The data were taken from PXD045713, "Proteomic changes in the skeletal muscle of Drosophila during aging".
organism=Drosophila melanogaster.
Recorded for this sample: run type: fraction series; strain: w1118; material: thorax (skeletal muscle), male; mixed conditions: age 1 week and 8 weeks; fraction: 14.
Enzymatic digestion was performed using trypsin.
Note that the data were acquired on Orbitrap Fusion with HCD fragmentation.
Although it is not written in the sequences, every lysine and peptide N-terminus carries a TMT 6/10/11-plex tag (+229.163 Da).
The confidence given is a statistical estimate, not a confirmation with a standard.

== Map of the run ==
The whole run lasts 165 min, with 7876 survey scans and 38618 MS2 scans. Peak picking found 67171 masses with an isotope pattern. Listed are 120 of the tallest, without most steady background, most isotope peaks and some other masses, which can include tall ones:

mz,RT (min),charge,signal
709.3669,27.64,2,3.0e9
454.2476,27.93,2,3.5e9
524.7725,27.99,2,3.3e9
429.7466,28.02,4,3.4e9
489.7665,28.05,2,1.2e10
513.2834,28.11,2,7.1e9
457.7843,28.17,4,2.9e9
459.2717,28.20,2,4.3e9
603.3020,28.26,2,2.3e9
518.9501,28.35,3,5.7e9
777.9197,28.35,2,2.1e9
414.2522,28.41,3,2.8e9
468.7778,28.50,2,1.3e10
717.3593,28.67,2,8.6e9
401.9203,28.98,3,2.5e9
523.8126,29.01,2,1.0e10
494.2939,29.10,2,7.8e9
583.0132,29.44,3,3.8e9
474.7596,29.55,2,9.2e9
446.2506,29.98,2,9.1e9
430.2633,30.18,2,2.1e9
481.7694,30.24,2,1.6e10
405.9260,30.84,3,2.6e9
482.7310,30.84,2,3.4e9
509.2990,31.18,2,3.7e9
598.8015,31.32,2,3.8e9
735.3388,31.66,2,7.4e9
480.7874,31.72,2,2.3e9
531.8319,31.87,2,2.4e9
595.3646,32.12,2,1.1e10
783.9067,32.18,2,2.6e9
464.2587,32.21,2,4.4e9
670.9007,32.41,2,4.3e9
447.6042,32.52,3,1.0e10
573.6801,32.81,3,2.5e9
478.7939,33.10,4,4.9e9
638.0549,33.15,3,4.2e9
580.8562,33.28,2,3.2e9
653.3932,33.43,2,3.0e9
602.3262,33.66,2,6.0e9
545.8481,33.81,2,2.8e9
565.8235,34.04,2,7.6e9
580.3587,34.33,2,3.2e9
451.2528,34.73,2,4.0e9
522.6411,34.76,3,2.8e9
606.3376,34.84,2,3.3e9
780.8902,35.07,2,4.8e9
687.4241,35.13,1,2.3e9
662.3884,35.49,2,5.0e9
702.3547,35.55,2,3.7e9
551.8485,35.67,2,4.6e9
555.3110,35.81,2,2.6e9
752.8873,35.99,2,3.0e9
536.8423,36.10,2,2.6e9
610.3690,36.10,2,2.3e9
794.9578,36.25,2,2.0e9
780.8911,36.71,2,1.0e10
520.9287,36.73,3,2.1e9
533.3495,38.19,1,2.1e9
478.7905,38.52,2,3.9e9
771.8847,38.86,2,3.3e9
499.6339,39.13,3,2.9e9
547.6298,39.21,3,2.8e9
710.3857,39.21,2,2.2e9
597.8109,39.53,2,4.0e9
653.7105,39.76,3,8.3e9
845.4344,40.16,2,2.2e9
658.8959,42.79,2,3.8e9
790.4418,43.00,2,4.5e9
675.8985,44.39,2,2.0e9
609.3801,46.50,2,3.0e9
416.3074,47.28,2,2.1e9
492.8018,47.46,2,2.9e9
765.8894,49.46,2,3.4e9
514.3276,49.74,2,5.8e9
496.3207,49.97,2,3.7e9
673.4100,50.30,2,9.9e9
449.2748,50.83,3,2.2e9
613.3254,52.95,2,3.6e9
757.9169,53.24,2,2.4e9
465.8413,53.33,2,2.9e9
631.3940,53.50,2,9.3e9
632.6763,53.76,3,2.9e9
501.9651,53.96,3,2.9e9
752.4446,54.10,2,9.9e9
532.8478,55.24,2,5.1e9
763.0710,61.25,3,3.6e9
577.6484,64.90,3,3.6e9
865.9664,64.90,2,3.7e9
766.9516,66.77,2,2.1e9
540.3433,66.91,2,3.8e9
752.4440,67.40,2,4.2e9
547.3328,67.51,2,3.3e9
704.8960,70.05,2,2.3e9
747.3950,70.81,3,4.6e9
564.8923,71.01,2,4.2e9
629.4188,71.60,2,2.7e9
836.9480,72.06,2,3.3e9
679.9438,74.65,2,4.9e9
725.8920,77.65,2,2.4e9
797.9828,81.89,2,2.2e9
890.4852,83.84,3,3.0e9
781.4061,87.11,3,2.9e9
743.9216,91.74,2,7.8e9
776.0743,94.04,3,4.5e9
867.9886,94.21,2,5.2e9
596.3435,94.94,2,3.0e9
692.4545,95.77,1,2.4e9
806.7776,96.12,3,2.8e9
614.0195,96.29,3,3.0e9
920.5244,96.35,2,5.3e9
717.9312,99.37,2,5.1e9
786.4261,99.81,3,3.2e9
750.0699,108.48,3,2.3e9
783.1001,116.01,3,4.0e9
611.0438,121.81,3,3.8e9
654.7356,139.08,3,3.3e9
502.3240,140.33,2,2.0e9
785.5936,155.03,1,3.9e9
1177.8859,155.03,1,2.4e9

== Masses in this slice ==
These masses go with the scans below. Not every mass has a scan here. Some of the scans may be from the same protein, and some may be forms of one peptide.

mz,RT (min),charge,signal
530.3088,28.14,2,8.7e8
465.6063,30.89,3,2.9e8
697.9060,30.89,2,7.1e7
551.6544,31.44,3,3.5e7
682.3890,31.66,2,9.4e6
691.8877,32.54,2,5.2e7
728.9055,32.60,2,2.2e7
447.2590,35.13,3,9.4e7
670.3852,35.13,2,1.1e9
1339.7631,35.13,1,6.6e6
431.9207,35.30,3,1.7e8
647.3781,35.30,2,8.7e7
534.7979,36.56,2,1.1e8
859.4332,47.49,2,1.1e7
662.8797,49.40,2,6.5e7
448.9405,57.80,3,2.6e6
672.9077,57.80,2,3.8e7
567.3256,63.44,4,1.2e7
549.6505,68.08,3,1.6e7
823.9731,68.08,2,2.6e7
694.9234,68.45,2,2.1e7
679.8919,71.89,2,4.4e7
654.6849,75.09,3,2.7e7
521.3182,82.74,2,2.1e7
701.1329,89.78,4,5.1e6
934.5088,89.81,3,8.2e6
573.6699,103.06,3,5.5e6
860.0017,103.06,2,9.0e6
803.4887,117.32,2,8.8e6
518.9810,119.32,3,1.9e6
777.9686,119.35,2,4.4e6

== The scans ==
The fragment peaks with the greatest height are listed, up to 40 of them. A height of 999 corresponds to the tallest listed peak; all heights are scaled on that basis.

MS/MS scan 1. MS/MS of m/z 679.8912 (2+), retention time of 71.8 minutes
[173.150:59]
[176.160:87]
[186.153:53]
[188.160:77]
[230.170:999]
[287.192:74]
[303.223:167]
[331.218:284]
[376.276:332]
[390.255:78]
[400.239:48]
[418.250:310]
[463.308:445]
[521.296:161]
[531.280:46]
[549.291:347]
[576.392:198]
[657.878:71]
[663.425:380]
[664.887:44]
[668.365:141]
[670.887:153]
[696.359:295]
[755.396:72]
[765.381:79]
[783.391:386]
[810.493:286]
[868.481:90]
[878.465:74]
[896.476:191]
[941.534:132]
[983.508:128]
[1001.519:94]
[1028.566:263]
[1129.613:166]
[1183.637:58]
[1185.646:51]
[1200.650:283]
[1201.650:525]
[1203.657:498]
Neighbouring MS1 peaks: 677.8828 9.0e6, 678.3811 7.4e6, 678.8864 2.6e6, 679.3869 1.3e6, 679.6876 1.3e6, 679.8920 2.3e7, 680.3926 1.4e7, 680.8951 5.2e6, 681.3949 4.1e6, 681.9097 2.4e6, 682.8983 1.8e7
Top candidate: TSMFSLSK
Est. probability: 99%
Source protein: Ankyrin 2, isoform U (Ank2, M9MRX4)
Assignments:
376.276	y1 +K
463.308	y2 +S
576.392	y3 +L
663.425	y4 +S
810.493	y5 +F
941.534	y6 +M
1028.566	y7 +S
331.218	b1 +T
418.250	b2 +S
549.291	b3 +M
696.359	b4 +F
783.391	b5 +S
896.476	b6 +L
983.508	b7 +S
400.239	b2-H2O
531.280	b3-H2O
765.381	b5-H2O
878.465	b6-H2O
303.223	a1
390.255	a2
521.296	a3
668.365	a4
755.396	a5
868.481	a6
670.887	parent-H2O 2+
230.170	cleaved tag

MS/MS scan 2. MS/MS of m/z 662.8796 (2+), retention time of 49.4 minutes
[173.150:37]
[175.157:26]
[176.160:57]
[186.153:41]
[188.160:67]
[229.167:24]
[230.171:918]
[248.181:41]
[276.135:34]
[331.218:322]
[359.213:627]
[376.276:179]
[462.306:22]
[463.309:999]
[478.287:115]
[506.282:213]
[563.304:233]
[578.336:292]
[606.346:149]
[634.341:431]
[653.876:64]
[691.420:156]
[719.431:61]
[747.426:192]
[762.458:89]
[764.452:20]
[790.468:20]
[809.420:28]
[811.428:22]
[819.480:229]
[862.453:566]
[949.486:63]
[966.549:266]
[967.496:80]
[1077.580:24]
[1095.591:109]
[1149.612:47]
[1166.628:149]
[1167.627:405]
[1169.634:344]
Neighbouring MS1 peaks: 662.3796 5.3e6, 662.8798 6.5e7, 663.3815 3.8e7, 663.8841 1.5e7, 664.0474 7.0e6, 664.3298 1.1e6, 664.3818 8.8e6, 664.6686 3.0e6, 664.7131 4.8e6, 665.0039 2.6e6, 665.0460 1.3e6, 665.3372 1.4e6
Top candidate: EFGAIDSK
Est. probability: 99%
Source protein: Kinesin light chain (Klc, P46824)
Assignments:
376.276	y1 +K
463.309	y2 +S
578.336	y3 +D
691.420	y4 +I
762.458	y5 +A
819.480	y6 +G
966.549	y7 +F
359.213	b1 +E
506.282	b2 +F
563.304	b3 +G
634.341	b4 +A
747.426	b5 +I
862.453	b6 +D
949.486	b7 +S
331.218	a1
478.287	a2
606.346	a4
719.431	a5
653.876	parent-H2O 2+
276.135	internal FGA
230.171	cleaved tag

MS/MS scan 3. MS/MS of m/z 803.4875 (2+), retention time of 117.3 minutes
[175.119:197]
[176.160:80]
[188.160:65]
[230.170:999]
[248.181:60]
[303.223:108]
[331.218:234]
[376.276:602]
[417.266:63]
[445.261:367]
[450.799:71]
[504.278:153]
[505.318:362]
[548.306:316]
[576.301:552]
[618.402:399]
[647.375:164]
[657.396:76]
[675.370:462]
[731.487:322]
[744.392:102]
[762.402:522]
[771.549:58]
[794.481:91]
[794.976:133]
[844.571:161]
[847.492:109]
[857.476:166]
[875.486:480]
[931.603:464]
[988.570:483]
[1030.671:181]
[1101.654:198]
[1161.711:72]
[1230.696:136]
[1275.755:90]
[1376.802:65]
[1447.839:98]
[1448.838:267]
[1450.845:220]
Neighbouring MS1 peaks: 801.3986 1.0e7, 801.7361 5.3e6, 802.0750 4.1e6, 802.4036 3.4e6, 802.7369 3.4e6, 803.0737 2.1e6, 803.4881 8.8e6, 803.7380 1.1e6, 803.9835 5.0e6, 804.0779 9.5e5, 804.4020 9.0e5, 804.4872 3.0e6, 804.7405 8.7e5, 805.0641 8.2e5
Top candidate: TNMVSLLLEK
Est. probability: 99%
Source protein: Ankyrin 2, isoform U (Ank2, M9MRX4)
Assignments:
376.276	y1 +K
505.318	y2 +E
618.402	y3 +L
731.487	y4 +L
844.571	y5 +L
931.603	y6 +S
1030.671	y7 +V
1161.711	y8 +M
1275.755	y9 +N
331.218	b1 +T
445.261	b2 +N
576.301	b3 +M
675.370	b4 +V
762.402	b5 +S
875.486	b6 +L
988.570	b7 +L
1101.654	b8 +L
1230.696	b9 +E
744.392	b5-H2O
857.476	b6-H2O
303.223	a1
417.266	a2
548.306	a3
647.375	a4
847.492	a6
794.481	parent-H2O 2+
794.976	parent-NH3 2+
230.170	cleaved tag

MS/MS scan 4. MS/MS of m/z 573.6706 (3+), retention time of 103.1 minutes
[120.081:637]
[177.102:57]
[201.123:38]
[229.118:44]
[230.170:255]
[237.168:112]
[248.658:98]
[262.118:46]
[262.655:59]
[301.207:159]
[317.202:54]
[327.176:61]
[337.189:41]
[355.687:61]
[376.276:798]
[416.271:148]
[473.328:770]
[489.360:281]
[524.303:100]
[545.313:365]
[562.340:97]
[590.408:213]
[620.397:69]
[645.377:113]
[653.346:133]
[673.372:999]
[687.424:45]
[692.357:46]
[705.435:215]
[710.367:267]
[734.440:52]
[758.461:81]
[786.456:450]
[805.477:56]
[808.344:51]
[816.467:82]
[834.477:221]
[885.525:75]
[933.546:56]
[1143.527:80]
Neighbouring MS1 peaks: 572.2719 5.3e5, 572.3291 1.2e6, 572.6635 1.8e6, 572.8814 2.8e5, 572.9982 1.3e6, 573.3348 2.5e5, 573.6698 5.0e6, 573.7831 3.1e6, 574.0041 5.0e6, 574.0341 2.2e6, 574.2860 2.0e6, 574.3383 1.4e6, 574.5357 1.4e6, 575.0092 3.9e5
Top candidate: SVEQIVEDTLK
Est. probability: 99%
Source protein: Ankyrin 2, isoform U (Ank2, M9MRX4)
Assignments:
376.276	y1 +K
489.360	y2 +L
590.408	y3 +T
705.435	y4 +D
834.477	y5 +E
933.546	y6 +V
317.202	b1 +S
416.271	b2 +V
545.313	b3 +E
673.372	b4 +Q
786.456	b5 +I
885.525	b6 +V
687.424	y4-H2O
816.467	y5-H2O
645.377	a4
758.461	a5
201.123	internal VE-CO
229.118	internal VE
230.170	cleaved tag

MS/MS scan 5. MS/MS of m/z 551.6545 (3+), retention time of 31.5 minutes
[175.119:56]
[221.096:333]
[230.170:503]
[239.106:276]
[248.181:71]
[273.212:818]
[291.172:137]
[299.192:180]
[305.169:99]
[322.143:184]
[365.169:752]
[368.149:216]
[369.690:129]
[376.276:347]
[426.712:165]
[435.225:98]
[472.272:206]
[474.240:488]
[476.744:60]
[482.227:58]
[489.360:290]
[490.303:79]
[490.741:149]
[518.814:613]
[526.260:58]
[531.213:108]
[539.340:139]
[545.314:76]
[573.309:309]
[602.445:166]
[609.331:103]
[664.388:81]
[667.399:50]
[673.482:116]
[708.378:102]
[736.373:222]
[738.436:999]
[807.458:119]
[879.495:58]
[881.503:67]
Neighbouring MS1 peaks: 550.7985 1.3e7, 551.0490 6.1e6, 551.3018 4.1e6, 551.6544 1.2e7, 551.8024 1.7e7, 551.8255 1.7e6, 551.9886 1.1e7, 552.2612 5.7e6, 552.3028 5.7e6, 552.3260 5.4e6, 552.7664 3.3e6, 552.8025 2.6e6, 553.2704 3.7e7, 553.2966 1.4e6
Top candidate: NQHENQAILK
Est. probability: 99%
Source protein: Large ribosomal subunit protein eL33 (RpL35A, Q9VNB9)
Assignments:
376.276	y1 +K
489.360	y2 +L
602.445	y3 +I
673.482	y4 +A
472.272	b2 +NQ
609.331	b3 +H
305.169	b3 2+
369.690	b4 2+ +E
426.712	b5 2+ +N
490.741	b6 2+ +Q
526.260	b7 2+ +A
482.227	b6-NH3 2+
230.170	cleaved tag

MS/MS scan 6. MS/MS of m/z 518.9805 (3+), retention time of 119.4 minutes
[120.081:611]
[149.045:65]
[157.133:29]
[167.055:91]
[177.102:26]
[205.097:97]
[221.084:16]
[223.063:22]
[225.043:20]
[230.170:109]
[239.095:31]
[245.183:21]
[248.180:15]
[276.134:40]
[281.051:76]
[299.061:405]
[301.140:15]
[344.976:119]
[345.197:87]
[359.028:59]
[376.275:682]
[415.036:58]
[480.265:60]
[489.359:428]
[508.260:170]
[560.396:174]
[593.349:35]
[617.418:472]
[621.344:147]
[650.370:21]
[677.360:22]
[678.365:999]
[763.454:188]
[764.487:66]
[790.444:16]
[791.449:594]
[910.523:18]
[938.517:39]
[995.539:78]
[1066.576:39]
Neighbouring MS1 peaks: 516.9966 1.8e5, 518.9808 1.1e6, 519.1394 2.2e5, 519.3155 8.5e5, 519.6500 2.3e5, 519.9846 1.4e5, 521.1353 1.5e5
Top candidate: DYLGLFGAIK
Est. probability: 99%
Source protein: FI18122p1 (Snx1, Q9VQQ6)
Assignments:
376.275	y1 +K
489.359	y2 +I
245.183	y2 2+
560.396	y3 +A
617.418	y4 +G
764.487	y5 +F
345.197	b1 +D
508.260	b2 +Y
621.344	b3 +L
678.365	b4 +G
791.449	b5 +L
938.517	b6 +F
995.539	b7 +G
1066.576	b8 +A
480.265	a2
593.349	a3
650.370	a4
763.454	a5
910.523	a6
177.102	internal FG-CO
205.097	internal FG
276.134	internal FGA
120.081	immonium F
230.170	cleaved tag

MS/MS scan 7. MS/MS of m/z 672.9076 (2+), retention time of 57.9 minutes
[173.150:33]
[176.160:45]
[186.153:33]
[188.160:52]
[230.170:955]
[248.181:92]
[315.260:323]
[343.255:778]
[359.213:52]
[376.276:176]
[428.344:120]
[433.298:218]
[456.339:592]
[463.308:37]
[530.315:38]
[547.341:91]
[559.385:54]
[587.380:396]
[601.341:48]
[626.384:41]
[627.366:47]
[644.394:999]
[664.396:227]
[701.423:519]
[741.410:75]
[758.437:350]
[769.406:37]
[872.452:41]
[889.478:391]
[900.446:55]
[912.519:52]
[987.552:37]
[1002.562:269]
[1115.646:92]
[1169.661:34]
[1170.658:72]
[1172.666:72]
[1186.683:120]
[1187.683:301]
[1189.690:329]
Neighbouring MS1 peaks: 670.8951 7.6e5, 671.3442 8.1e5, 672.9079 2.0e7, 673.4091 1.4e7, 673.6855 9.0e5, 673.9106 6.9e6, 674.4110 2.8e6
Top candidate: LIMNPNGK
Est. probability: 99%
Source protein: Uncharacterized protein, isoform L (Dmel\CG1674, H9XVM9)
Assignments:
376.276	y1 +K
433.298	y2 +G
547.341	y3 +N
644.394	y4 +P
758.437	y5 +N
889.478	y6 +M
1002.562	y7 +I
343.255	b1 +L
456.339	b2 +I
587.380	b3 +M
701.423	b4 +N
912.519	b6 +PN
530.315	y3-NH3
626.384	y4-H2O
627.366	y4-NH3
741.410	y5-NH3
872.452	y6-NH3
315.260	a1
428.344	a2
559.385	a3
664.396	parent-NH3 2+
230.170	cleaved tag

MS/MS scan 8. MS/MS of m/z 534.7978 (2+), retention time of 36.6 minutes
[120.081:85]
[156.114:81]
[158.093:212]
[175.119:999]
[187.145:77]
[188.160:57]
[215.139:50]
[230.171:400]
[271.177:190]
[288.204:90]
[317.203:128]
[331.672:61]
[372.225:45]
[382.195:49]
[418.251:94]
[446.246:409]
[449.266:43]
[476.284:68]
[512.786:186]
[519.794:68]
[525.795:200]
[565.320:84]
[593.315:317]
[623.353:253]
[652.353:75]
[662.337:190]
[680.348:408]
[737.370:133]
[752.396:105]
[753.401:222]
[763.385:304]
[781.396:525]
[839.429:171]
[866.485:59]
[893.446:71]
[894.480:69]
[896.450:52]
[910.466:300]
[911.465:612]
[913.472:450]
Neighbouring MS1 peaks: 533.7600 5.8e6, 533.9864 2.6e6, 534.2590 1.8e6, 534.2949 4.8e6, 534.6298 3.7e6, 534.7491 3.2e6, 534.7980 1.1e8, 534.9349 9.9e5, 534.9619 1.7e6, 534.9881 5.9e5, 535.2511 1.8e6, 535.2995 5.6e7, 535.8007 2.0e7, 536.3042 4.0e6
Top candidate: SEFSTLR
Est. probability: 99%
Source protein: FI18122p1 (Snx1, Q9VQQ6)
Assignments:
175.119	y1 +R
288.204	y2 +L
476.284	y4 +ST
623.353	y5 +F
752.396	y6 +E
317.203	b1 +S
446.246	b2 +E
593.315	b3 +F
680.348	b4 +S
781.396	b5 +T
894.480	b6 +L
158.093	y1-NH3
271.177	y2-NH3
372.225	y3-NH3
662.337	b4-H2O
763.385	b5-H2O
418.251	a2
565.320	a3
652.353	a4
753.401	a5
866.485	a6
525.795	parent-H2O 2+
187.145	internal TL-CO
215.139	internal TL
120.081	immonium F
230.171	cleaved tag

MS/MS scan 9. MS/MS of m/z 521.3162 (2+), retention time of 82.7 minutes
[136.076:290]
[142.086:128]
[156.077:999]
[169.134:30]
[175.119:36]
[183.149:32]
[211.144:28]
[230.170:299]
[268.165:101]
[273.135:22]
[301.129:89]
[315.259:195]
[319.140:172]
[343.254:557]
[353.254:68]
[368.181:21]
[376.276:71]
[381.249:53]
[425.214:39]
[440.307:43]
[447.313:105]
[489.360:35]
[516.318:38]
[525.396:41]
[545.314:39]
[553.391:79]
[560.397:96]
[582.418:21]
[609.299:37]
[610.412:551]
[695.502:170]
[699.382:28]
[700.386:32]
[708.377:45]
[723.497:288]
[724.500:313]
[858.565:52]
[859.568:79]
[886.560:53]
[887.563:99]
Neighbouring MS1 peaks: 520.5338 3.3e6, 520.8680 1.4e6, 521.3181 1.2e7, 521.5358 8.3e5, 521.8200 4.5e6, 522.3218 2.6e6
Top candidate: LPLGLYH
Est. probability: 99%
Source protein: MIP30002p (Cpr30F-RA, F2FBB9)
Assignments:
156.077	y1 +H
319.140	y2 +Y
699.382	y6
343.254	b1 +L
440.307	b2 +P
553.391	b3 +L
610.412	b4 +G
723.497	b5 +L
886.560	b6 +Y
301.129	y2-H2O
315.259	a1
525.396	a3
582.418	a4
695.502	a5
858.565	a6
183.149	internal PL-CO
211.144	internal PL
268.165	internal PLG
381.249	internal PLGL
136.076	immonium Y
230.170	cleaved tag

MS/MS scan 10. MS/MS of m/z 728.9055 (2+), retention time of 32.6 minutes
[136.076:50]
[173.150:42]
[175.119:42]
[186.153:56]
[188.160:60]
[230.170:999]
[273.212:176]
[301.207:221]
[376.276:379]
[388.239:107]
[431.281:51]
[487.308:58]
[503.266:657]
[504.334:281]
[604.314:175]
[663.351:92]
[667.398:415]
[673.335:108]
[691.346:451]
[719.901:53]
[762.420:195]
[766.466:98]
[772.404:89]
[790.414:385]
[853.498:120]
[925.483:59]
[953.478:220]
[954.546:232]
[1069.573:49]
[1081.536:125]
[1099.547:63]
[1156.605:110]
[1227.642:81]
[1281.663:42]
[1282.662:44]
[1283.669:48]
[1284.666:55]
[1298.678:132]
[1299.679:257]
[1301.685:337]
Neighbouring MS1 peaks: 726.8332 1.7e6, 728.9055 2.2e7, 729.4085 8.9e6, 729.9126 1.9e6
Top candidate: ASDTSVYQK
Est. probability: 99%
Source protein: Ankyrin 2, isoform U (Ank2, M9MRX4)
Assignments:
376.276	y1 +K
504.334	y2 +Q
667.398	y3 +Y
766.466	y4 +V
853.498	y5 +S
954.546	y6 +T
1069.573	y7 +D
1156.605	y8 +S
301.207	b1 +A
388.239	b2 +S
503.266	b3 +D
604.314	b4 +T
691.346	b5 +S
790.414	b6 +V
953.478	b7 +Y
1081.536	b8 +Q
487.308	y2-NH3
673.335	b5-H2O
772.404	b6-H2O
273.212	a1
663.351	a5
762.420	a6
925.483	a7
719.901	parent-H2O 2+
136.076	immonium Y
230.170	cleaved tag

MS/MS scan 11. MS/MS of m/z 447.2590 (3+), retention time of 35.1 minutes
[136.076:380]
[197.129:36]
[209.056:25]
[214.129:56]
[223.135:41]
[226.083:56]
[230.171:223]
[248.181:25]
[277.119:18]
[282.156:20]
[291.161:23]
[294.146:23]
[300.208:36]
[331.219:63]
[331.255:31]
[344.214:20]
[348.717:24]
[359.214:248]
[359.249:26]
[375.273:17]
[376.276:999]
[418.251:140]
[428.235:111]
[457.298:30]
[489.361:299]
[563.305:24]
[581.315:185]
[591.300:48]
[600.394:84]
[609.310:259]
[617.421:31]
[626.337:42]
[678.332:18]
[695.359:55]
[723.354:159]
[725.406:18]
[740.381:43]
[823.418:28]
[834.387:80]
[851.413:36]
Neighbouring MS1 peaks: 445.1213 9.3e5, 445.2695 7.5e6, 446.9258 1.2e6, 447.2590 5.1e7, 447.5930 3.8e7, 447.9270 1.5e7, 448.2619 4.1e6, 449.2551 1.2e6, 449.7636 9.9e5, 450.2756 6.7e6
Top candidate: ESYNQLK
Est. probability: 99%
Source protein: Globin (glob1, Q9U1K3)
Assignments:
376.276	y1 +K
489.361	y2 +L
617.421	y3 +Q
359.214	b1 +E
609.310	b3 +SY
723.354	b4 +N
851.413	b5 +Q
359.249	y1-NH3
600.394	y3-NH3
428.235	b2-H2O
591.300	b3-H2O
834.387	b5-NH3
331.219	a1
418.251	a2
581.315	a3
695.359	a4
823.418	a5
136.076	immonium Y
230.171	cleaved tag

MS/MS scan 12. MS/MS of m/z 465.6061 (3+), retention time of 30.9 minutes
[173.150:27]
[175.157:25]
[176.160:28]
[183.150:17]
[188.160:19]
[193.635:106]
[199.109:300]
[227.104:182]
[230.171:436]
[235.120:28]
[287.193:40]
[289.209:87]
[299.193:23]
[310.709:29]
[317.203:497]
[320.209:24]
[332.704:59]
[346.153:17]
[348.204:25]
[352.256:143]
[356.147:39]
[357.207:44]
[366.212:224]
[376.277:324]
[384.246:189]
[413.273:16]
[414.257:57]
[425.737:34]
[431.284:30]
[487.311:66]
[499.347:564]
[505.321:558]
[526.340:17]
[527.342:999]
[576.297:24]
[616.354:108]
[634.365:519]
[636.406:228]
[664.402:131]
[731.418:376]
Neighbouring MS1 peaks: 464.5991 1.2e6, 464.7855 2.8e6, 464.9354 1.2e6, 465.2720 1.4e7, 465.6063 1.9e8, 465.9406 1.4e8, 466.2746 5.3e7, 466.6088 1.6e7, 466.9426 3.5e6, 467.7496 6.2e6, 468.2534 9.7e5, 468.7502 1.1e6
Top candidate: SPLHPEEK
Est. probability: 99%
Source protein: Ankyrin 2, isoform U (Ank2, M9MRX4)
Assignments:
376.277	y1 +K
505.321	y2 +E
634.365	y3 +E
731.418	y4 +P
366.212	y4 2+
317.203	b1 +S
414.257	b2 +P
527.342	b3 +L
664.402	b4 +H
332.704	b4 2+
487.311	y2-H2O
616.354	y3-H2O
357.207	y4-H2O 2+
425.737	y5-H2O 2+
289.209	a1
499.347	a3
636.406	a4
199.109	internal PE-CO
227.104	internal PE
235.120	internal HP
348.204	internal PLH
356.147	internal PEE
230.171	cleaved tag

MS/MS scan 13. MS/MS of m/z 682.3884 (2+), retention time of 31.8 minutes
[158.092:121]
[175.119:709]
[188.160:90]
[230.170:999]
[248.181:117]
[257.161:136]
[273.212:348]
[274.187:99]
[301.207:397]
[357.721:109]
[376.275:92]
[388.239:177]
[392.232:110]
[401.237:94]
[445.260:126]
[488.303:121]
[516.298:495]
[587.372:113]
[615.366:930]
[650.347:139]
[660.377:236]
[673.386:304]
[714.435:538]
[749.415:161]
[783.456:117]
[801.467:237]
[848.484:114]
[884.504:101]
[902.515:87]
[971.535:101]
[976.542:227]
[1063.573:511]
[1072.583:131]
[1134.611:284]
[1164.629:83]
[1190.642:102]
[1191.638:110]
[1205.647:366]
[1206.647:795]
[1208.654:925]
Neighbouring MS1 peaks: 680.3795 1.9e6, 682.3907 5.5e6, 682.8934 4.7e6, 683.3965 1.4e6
Top candidate: ASGAVVSTSTVR
Est. probability: 99%
Source protein: Ankyrin 2, isoform U (Ank2, M9MRX4)
Assignments:
175.119	y1 +R
274.187	y2 +V
650.347	y6
749.415	y7 +V
848.484	y8 +V
976.542	y10 +GA
1063.573	y11 +S
301.207	b1 +A
388.239	b2 +S
445.260	b3 +G
516.298	b4 +A
615.366	b5 +V
714.435	b6 +V
801.467	b7 +S
902.515	b8 +T
158.092	y1-NH3
257.161	y2-NH3
783.456	b7-H2O
884.504	b8-H2O
971.535	b9-H2O
1072.583	b10-H2O
273.212	a1
488.303	a4
587.372	a5
673.386	parent-H2O 2+
230.170	cleaved tag

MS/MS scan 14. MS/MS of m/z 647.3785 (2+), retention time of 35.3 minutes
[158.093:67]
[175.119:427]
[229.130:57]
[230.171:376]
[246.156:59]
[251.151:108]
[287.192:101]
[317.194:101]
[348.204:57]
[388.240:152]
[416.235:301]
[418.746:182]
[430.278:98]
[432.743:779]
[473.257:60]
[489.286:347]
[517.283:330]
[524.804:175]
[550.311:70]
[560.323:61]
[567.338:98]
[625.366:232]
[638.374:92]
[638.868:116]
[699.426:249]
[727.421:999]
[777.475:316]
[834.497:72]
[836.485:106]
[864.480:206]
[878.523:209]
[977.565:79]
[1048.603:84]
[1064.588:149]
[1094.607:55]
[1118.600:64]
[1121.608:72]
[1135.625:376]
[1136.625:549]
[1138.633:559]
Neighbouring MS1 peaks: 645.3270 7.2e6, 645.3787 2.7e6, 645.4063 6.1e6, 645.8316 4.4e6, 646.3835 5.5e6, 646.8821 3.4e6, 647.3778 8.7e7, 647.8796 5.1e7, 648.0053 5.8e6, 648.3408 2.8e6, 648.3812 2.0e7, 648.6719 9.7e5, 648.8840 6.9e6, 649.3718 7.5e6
Top candidate: GETPLHLAAR
Est. probability: 99%
Source protein: Ankyrin 2, isoform U (Ank2, M9MRX4)
Assignments:
175.119	y1 +R
246.156	y2 +A
317.194	y3 +A
430.278	y4 +L
567.338	y5 +H
777.475	y7 +PL
878.523	y8 +T
287.192	b1 +G
416.235	b2 +E
517.283	b3 +T
727.421	b5 +PL
864.480	b6 +H
432.743	b6 2+
977.565	b7 +L
489.286	b7 2+
1048.603	b8 +A
524.804	b8 2+
560.323	b9 2+ +A
158.093	y1-NH3
229.130	y2-NH3
550.311	y5-NH3
388.240	a2
699.426	a5
836.485	a6
638.374	parent-H2O 2+
638.868	parent-NH3 2+
251.151	internal LH
348.204	internal PLH
230.171	cleaved tag

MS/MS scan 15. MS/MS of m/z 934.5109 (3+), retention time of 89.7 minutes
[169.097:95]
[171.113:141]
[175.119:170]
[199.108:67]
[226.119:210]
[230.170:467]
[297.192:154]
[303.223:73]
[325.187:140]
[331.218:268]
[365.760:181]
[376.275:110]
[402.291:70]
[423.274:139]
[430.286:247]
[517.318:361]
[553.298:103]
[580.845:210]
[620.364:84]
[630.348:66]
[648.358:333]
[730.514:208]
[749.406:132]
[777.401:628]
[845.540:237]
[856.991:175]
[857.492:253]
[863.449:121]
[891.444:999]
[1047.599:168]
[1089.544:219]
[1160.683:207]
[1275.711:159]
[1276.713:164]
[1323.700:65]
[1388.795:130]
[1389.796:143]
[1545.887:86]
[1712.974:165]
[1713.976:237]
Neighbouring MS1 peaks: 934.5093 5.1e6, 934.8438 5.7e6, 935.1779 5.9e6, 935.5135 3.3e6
Top candidate: TVSMENPTPAGVIDISDDVVKR
Est. probability: 99%
Source protein: Coiled-coil-helix-coiled-coil-helix domain containing 3 (Chchd3, Q9VA18)
Assignments:
175.119	y1 +R
730.514	y4 +VVK
365.760	y4 2+
845.540	y5 +D
423.274	y5 2+
1047.599	y7 +SD
1160.683	y8 +I
580.845	y8 2+
1275.711	y9 +D
1388.795	y10 +I
1712.974	y14
856.991	y14 2+
331.218	b1 +T
430.286	b2 +V
517.318	b3 +S
648.358	b4 +M
777.401	b5 +E
891.444	b6 +N
1089.544	b8 +PT
630.348	b4-H2O
303.223	a1
402.291	a2
620.364	a4
749.406	a5
863.449	a6
169.097	internal PA
171.113	internal PT-CO
199.108	internal PT
226.119	internal PAG
325.187	internal PAGV
553.298	internal PAGVID
230.170	cleaved tag
857.492	y14 2+ isotope
1276.713	y9 isotope
1389.796	y10 isotope
1713.976	y14 isotope

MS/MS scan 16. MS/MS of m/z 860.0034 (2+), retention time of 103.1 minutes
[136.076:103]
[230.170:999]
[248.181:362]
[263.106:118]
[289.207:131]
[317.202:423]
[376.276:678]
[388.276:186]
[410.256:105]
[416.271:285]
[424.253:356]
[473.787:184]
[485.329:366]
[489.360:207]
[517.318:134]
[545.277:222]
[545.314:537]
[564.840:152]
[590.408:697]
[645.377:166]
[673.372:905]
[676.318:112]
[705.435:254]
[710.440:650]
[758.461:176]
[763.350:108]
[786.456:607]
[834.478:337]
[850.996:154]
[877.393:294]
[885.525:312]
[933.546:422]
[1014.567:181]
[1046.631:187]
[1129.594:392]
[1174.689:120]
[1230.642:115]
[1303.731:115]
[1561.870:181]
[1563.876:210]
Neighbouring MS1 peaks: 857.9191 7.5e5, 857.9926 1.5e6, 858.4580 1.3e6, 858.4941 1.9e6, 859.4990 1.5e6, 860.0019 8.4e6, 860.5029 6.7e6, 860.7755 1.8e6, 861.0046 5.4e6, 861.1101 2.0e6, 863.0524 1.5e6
The same neutral mass as scan 4, in a different charge state and at about the same time. The peaks in common include that scan's b5, b6, y1, y2, y3, y4, y5 and y6.
Top candidate: SVEQIVEDTLK
Est. probability: 99%
Source protein: Ankyrin 2, isoform U (Ank2, M9MRX4)
Assignments:
376.276	y1 +K
489.360	y2 +L
590.408	y3 +T
705.435	y4 +D
834.478	y5 +E
933.546	y6 +V
1046.631	y7 +I
1174.689	y8 +Q
1303.731	y9 +E
317.202	b1 +S
416.271	b2 +V
545.314	b3 +E
673.372	b4 +Q
786.456	b5 +I
885.525	b6 +V
1014.567	b7 +E
1129.594	b8 +D
1230.642	b9 +T
289.207	a1
388.276	a2
517.318	a3
645.377	a4
758.461	a5
850.996	parent-H2O 2+
230.170	cleaved tag

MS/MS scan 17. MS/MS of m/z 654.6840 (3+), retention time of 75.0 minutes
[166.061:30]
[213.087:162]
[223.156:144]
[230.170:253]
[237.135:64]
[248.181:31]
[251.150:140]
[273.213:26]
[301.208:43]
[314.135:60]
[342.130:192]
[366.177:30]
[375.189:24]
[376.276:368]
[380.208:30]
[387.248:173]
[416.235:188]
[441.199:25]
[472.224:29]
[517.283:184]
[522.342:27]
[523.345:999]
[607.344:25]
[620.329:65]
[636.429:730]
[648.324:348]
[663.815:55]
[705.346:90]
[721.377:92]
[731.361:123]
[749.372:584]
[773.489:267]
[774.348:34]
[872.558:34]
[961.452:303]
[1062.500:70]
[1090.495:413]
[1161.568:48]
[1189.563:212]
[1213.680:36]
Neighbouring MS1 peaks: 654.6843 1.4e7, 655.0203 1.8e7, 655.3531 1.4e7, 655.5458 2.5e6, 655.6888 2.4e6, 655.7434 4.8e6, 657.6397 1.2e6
Top candidate: ADTMTPDEVHLFK
Est. probability: 99%
Source protein: Protein peanut (pnut, P40797)
Assignments:
376.276	y1 +K
523.345	y2 +F
636.429	y3 +L
773.489	y4 +H
387.248	y4 2+
872.558	y5 +V
1213.680	y8 +PDE
607.344	y8 2+
301.208	b1 +A
416.235	b2 +D
517.283	b3 +T
648.324	b4 +M
749.372	b5 +T
961.452	b7 +PD
1090.495	b8 +E
1189.563	b9 +V
663.815	b10 2+ +H
731.361	b5-H2O
273.213	a1
620.329	a4
721.377	a5
1062.500	a8
1161.568	a9
213.087	internal PD
223.156	internal HL-CO
237.135	internal VH
251.150	internal HL
314.135	internal TPD
342.130	internal PDE
366.177	internal EVH
441.199	internal PDEV
230.170	cleaved tag

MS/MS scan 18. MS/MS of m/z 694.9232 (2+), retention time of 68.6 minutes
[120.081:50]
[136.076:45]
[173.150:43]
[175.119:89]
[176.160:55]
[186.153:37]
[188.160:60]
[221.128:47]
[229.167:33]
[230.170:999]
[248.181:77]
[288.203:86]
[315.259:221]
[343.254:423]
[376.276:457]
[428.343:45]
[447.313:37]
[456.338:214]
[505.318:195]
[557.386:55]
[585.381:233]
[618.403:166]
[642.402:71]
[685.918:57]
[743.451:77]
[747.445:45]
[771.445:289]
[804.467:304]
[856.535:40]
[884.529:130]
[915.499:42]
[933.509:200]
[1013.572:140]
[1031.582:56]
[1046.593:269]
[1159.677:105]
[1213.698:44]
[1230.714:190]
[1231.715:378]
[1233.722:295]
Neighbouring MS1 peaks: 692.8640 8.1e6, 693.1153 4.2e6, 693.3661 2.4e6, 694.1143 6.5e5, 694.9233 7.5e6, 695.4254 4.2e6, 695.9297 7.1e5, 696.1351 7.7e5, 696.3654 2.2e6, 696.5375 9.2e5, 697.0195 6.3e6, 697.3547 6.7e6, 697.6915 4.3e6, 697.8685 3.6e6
Top candidate: LLEGEIEK
Est. probability: 99%
Source protein: Quaking related 54B, isoform E (qkr54B, A0A0B4KFT9)
Assignments:
376.276	y1 +K
505.318	y2 +E
618.403	y3 +I
747.445	y4 +E
804.467	y5 +G
933.509	y6 +E
1046.593	y7 +L
343.254	b1 +L
456.338	b2 +L
585.381	b3 +E
642.402	b4 +G
771.445	b5 +E
884.529	b6 +I
1013.572	b7 +E
915.499	y6-H2O
315.259	a1
428.343	a2
557.386	a3
743.451	a5
856.535	a6
685.918	parent-H2O 2+
230.170	cleaved tag

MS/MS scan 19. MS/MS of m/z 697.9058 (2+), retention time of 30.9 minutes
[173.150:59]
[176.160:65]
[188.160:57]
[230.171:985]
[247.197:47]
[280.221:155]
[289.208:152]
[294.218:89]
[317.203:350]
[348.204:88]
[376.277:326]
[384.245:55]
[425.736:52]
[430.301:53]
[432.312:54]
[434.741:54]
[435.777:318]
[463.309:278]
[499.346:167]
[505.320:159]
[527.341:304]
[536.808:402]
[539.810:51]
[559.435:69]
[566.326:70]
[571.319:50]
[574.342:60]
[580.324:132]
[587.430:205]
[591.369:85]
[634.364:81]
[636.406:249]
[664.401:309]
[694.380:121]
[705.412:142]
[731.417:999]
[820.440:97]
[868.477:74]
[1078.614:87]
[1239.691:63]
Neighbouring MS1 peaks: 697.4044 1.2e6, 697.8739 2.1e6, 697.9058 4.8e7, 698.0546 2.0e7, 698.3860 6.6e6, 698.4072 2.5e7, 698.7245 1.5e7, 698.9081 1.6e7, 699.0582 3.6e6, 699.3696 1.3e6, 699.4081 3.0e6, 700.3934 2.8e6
The same neutral mass as scan 12, at another charge and at about the same time. Recurring here: that scan's b1, b3, b4, y1, y2, y3 and y4.
Top candidate: SPLHPEEK
Est. probability: 99%
Source protein: Ankyrin 2, isoform U (Ank2, M9MRX4)
Assignments:
376.277	y1 +K
505.320	y2 +E
634.364	y3 +E
731.417	y4 +P
868.477	y5 +H
434.741	y5 2+
1078.614	y7 +PL
539.810	y7 2+
317.203	b1 +S
527.341	b3 +PL
664.401	b4 +H
425.736	y5-H2O 2+
289.208	a1
499.346	a3
636.406	a4
348.204	internal PLH
230.171	cleaved tag

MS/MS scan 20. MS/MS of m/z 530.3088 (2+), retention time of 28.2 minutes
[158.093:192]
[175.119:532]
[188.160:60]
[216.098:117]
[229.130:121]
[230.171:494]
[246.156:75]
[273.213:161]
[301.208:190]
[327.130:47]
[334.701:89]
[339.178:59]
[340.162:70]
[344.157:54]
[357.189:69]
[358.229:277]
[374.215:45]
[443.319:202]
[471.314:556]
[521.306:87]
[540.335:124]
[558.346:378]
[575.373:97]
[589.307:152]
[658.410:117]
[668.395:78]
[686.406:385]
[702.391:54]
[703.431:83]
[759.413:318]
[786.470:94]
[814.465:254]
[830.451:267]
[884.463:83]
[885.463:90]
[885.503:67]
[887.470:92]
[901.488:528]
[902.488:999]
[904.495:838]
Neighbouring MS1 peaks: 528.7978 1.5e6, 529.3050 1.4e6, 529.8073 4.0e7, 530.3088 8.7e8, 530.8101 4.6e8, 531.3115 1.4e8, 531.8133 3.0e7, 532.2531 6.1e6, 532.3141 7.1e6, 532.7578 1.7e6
Top candidate: AGISQQAR
Est. probability: 99%
Source protein: Coiled-coil-helix-coiled-coil-helix domain containing 3 (Chchd3, Q9VA18)
Assignments:
175.119	y1 +R
246.156	y2 +A
374.215	y3 +Q
589.307	y5 +SQ
702.391	y6 +I
759.413	y7 +G
301.208	b1 +A
358.229	b2 +G
471.314	b3 +I
558.346	b4 +S
686.406	b5 +Q
814.465	b6 +Q
885.503	b7 +A
158.093	y1-NH3
229.130	y2-NH3
357.189	y3-NH3
540.335	b4-H2O
668.395	b5-H2O
273.213	a1
443.319	a3
658.410	a5
786.470	a6
521.306	parent-H2O 2+
216.098	internal SQ
344.157	internal SQQ
230.171	cleaved tag

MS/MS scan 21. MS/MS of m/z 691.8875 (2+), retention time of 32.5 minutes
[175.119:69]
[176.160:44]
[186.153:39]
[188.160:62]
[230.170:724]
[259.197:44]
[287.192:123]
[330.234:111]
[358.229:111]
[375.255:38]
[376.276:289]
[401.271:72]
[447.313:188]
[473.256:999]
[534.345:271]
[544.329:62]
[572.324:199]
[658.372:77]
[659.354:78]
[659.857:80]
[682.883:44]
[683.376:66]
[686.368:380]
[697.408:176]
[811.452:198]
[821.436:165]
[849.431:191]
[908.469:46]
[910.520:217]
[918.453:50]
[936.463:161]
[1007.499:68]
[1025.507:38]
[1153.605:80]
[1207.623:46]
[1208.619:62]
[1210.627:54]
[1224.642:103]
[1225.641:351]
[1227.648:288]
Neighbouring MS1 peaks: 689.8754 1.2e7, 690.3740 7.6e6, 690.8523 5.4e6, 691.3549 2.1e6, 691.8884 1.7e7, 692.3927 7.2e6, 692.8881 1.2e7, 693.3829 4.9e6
Top candidate: GADVNYSAK
Est. probability: 99%
Source protein: Ankyrin 2, isoform U (Ank2, M9MRX4)
Assignments:
376.276	y1 +K
447.313	y2 +A
534.345	y3 +S
697.408	y4 +Y
811.452	y5 +N
910.520	y6 +V
287.192	b1 +G
358.229	b2 +A
473.256	b3 +D
572.324	b4 +V
686.368	b5 +N
849.431	b6 +Y
936.463	b7 +S
1007.499	b8 +A
918.453	b7-H2O
259.197	a1
330.234	a2
544.329	a4
658.372	a5
821.436	a6
908.469	a7
682.883	parent-H2O 2+
683.376	parent-NH3 2+
230.170	cleaved tag

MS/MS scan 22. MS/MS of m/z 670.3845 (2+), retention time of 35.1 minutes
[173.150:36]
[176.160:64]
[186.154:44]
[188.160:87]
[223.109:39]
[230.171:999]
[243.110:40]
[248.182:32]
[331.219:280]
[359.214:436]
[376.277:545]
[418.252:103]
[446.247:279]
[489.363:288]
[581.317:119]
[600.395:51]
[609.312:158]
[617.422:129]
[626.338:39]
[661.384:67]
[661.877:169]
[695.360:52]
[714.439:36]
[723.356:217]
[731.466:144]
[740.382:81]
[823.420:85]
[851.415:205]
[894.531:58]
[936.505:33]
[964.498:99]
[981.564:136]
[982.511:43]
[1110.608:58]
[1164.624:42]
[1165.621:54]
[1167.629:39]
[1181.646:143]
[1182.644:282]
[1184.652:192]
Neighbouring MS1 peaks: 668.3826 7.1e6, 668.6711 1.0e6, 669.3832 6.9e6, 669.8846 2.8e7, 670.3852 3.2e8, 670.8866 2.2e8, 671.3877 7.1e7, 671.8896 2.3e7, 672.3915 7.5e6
The same neutral mass as scan 11, in a different charge state and at about the same time. The peaks in common include scan 11's b1, b3, b4, b5, y1, y2 and y3.
Top candidate: ESYNQLK
Est. probability: 99%
Source protein: Globin (glob1, Q9U1K3)
Assignments:
376.277	y1 +K
489.363	y2 +L
617.422	y3 +Q
731.466	y4 +N
894.531	y5 +Y
981.564	y6 +S
359.214	b1 +E
446.247	b2 +S
609.312	b3 +Y
723.356	b4 +N
851.415	b5 +Q
964.498	b6 +L
600.395	y3-NH3
714.439	y4-NH3
331.219	a1
418.252	a2
581.317	a3
695.360	a4
823.420	a5
936.505	a6
661.384	parent-H2O 2+
661.877	parent-NH3 2+
243.110	internal NQ
230.171	cleaved tag

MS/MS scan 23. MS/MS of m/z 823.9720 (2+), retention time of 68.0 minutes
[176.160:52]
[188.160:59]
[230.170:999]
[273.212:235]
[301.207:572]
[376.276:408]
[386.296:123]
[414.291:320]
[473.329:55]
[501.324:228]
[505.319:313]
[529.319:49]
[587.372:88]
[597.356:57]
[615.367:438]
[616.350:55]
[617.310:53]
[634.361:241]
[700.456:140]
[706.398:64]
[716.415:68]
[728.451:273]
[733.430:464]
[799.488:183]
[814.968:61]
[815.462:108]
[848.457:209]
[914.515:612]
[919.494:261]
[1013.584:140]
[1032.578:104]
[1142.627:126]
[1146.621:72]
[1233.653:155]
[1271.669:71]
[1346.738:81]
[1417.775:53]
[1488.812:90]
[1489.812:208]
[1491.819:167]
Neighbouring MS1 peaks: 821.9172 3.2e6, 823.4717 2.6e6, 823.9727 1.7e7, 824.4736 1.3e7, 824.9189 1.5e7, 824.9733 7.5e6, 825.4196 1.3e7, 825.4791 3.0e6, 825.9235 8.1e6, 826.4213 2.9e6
Top candidate: ALSNLADVEEK
Est. probability: 99%
Source protein: FI18122p1 (Snx1, Q9VQQ6)
Assignments:
376.276	y1 +K
505.319	y2 +E
634.361	y3 +E
733.430	y4 +V
848.457	y5 +D
919.494	y6 +A
1032.578	y7 +L
1146.621	y8 +N
1233.653	y9 +S
1346.738	y10 +L
301.207	b1 +A
414.291	b2 +L
501.324	b3 +S
615.367	b4 +N
728.451	b5 +L
799.488	b6 +A
914.515	b7 +D
1013.584	b8 +V
1142.627	b9 +E
1271.669	b10 +E
616.350	y3-H2O
597.356	b4-H2O
273.212	a1
386.296	a2
473.329	a3
587.372	a4
700.456	a5
814.968	parent-H2O 2+
815.462	parent-NH3 2+
230.170	cleaved tag

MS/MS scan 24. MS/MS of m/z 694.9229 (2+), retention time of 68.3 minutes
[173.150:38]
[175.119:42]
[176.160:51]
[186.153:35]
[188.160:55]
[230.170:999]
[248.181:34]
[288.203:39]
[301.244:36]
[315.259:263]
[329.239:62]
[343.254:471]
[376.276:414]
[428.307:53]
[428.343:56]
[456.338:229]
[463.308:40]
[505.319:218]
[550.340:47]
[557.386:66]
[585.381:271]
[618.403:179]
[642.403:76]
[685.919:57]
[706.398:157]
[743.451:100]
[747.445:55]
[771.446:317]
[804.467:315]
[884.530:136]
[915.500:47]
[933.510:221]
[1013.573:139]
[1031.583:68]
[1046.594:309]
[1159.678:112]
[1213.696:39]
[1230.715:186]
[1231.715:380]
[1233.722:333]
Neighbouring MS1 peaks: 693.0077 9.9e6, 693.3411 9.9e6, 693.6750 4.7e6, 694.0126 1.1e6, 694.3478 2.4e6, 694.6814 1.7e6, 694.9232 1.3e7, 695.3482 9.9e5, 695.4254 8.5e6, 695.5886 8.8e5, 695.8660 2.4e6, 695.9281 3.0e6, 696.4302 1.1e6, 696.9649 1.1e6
The same precursor as scan 18 and at about the same time. The peaks in common include scan 18's b7, y1, y2, y3, y4, y5, y6 and y7.
Top candidate: LLEGEIEK
Est. probability: 99%
Source protein: Quaking related 54B, isoform E (qkr54B, A0A0B4KFT9)
Assignments:
376.276	y1 +K
505.319	y2 +E
618.403	y3 +I
747.445	y4 +E
804.467	y5 +G
933.510	y6 +E
1046.594	y7 +L
343.254	b1 +L
456.338	b2 +L
585.381	b3 +E
642.403	b4 +G
771.446	b5 +E
884.530	b6 +I
1013.573	b7 +E
915.500	y6-H2O
315.259	a1
428.343	a2
557.386	a3
743.451	a5
685.919	parent-H2O 2+
230.170	cleaved tag

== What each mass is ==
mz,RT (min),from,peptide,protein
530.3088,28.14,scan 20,AGISQQAR,Chchd3
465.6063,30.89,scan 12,SPLHPEEK,Ank2
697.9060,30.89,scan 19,SPLHPEEK,Ank2
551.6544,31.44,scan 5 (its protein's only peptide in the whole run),NQHENQAILK,RpL35A (rests on one peptide)
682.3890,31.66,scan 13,ASGAVVSTSTVR,Ank2
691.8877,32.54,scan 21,GADVNYSAK,Ank2
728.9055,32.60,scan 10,ASDTSVYQK,Ank2
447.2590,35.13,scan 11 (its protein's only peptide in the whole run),ESYNQLK,glob1 (rests on one peptide)
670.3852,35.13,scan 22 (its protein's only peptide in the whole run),ESYNQLK,glob1 (rests on one peptide)
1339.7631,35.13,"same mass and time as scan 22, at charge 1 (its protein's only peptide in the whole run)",ESYNQLK,glob1 (rests on one peptide)
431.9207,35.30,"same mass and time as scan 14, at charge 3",GETPLHLAAR,Ank2
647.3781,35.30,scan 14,GETPLHLAAR,Ank2
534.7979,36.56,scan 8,SEFSTLR,Snx1
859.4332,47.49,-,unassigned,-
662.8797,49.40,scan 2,EFGAIDSK,Klc
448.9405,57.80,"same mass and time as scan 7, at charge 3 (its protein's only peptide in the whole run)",LIMNPNGK,"Uncharacterized protein, isoform L (H9XVM9) (rests on one peptide)"
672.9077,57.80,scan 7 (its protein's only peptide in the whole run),LIMNPNGK,"Uncharacterized protein, isoform L (H9XVM9) (rests on one peptide)"
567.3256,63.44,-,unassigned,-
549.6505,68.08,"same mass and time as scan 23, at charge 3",ALSNLADVEEK,Snx1
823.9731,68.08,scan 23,ALSNLADVEEK,Snx1
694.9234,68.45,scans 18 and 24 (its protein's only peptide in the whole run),LLEGEIEK,qkr54B (rests on one peptide)
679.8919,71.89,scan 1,TSMFSLSK,Ank2
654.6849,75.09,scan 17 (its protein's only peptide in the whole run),ADTMTPDEVHLFK,pnut (rests on one peptide)
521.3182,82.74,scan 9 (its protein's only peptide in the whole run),LPLGLYH,Cpr30F-RA (rests on one peptide)
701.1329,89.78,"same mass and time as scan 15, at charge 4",TVSMENPTPAGVIDISDDVVKR,Chchd3
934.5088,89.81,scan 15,TVSMENPTPAGVIDISDDVVKR,Chchd3
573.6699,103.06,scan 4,SVEQIVEDTLK,Ank2
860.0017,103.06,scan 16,SVEQIVEDTLK,Ank2
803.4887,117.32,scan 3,TNMVSLLLEK,Ank2
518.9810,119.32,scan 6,DYLGLFGAIK,Snx1
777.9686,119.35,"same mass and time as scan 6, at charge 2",DYLGLFGAIK,Snx1

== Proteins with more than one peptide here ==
- Scans 1, 3, 4, 10, 12, 13, 14, 16, 19 and 21: 8 peptides of Ankyrin 2, isoform U (Ank2, M9MRX4). These scans cover residues 228-236, 251-260, 436-445, 1404-1411, 3087-3094, 10864-10874, 11411-11422 and 12955-12963 of its 13559 residues.
- Scans 6, 8 and 23: 3 peptides of FI18122p1 (Snx1, Q9VQQ6). These scans cover residues 109-115, 302-312 and 334-343 of its 458 residues.
- Scans 15 and 20: 2 peptides of Coiled-coil-helix-coiled-coil-helix domain containing 3 (Chchd3, Q9VA18). These scans cover residues 13-34 and 37-44 of its 223 residues.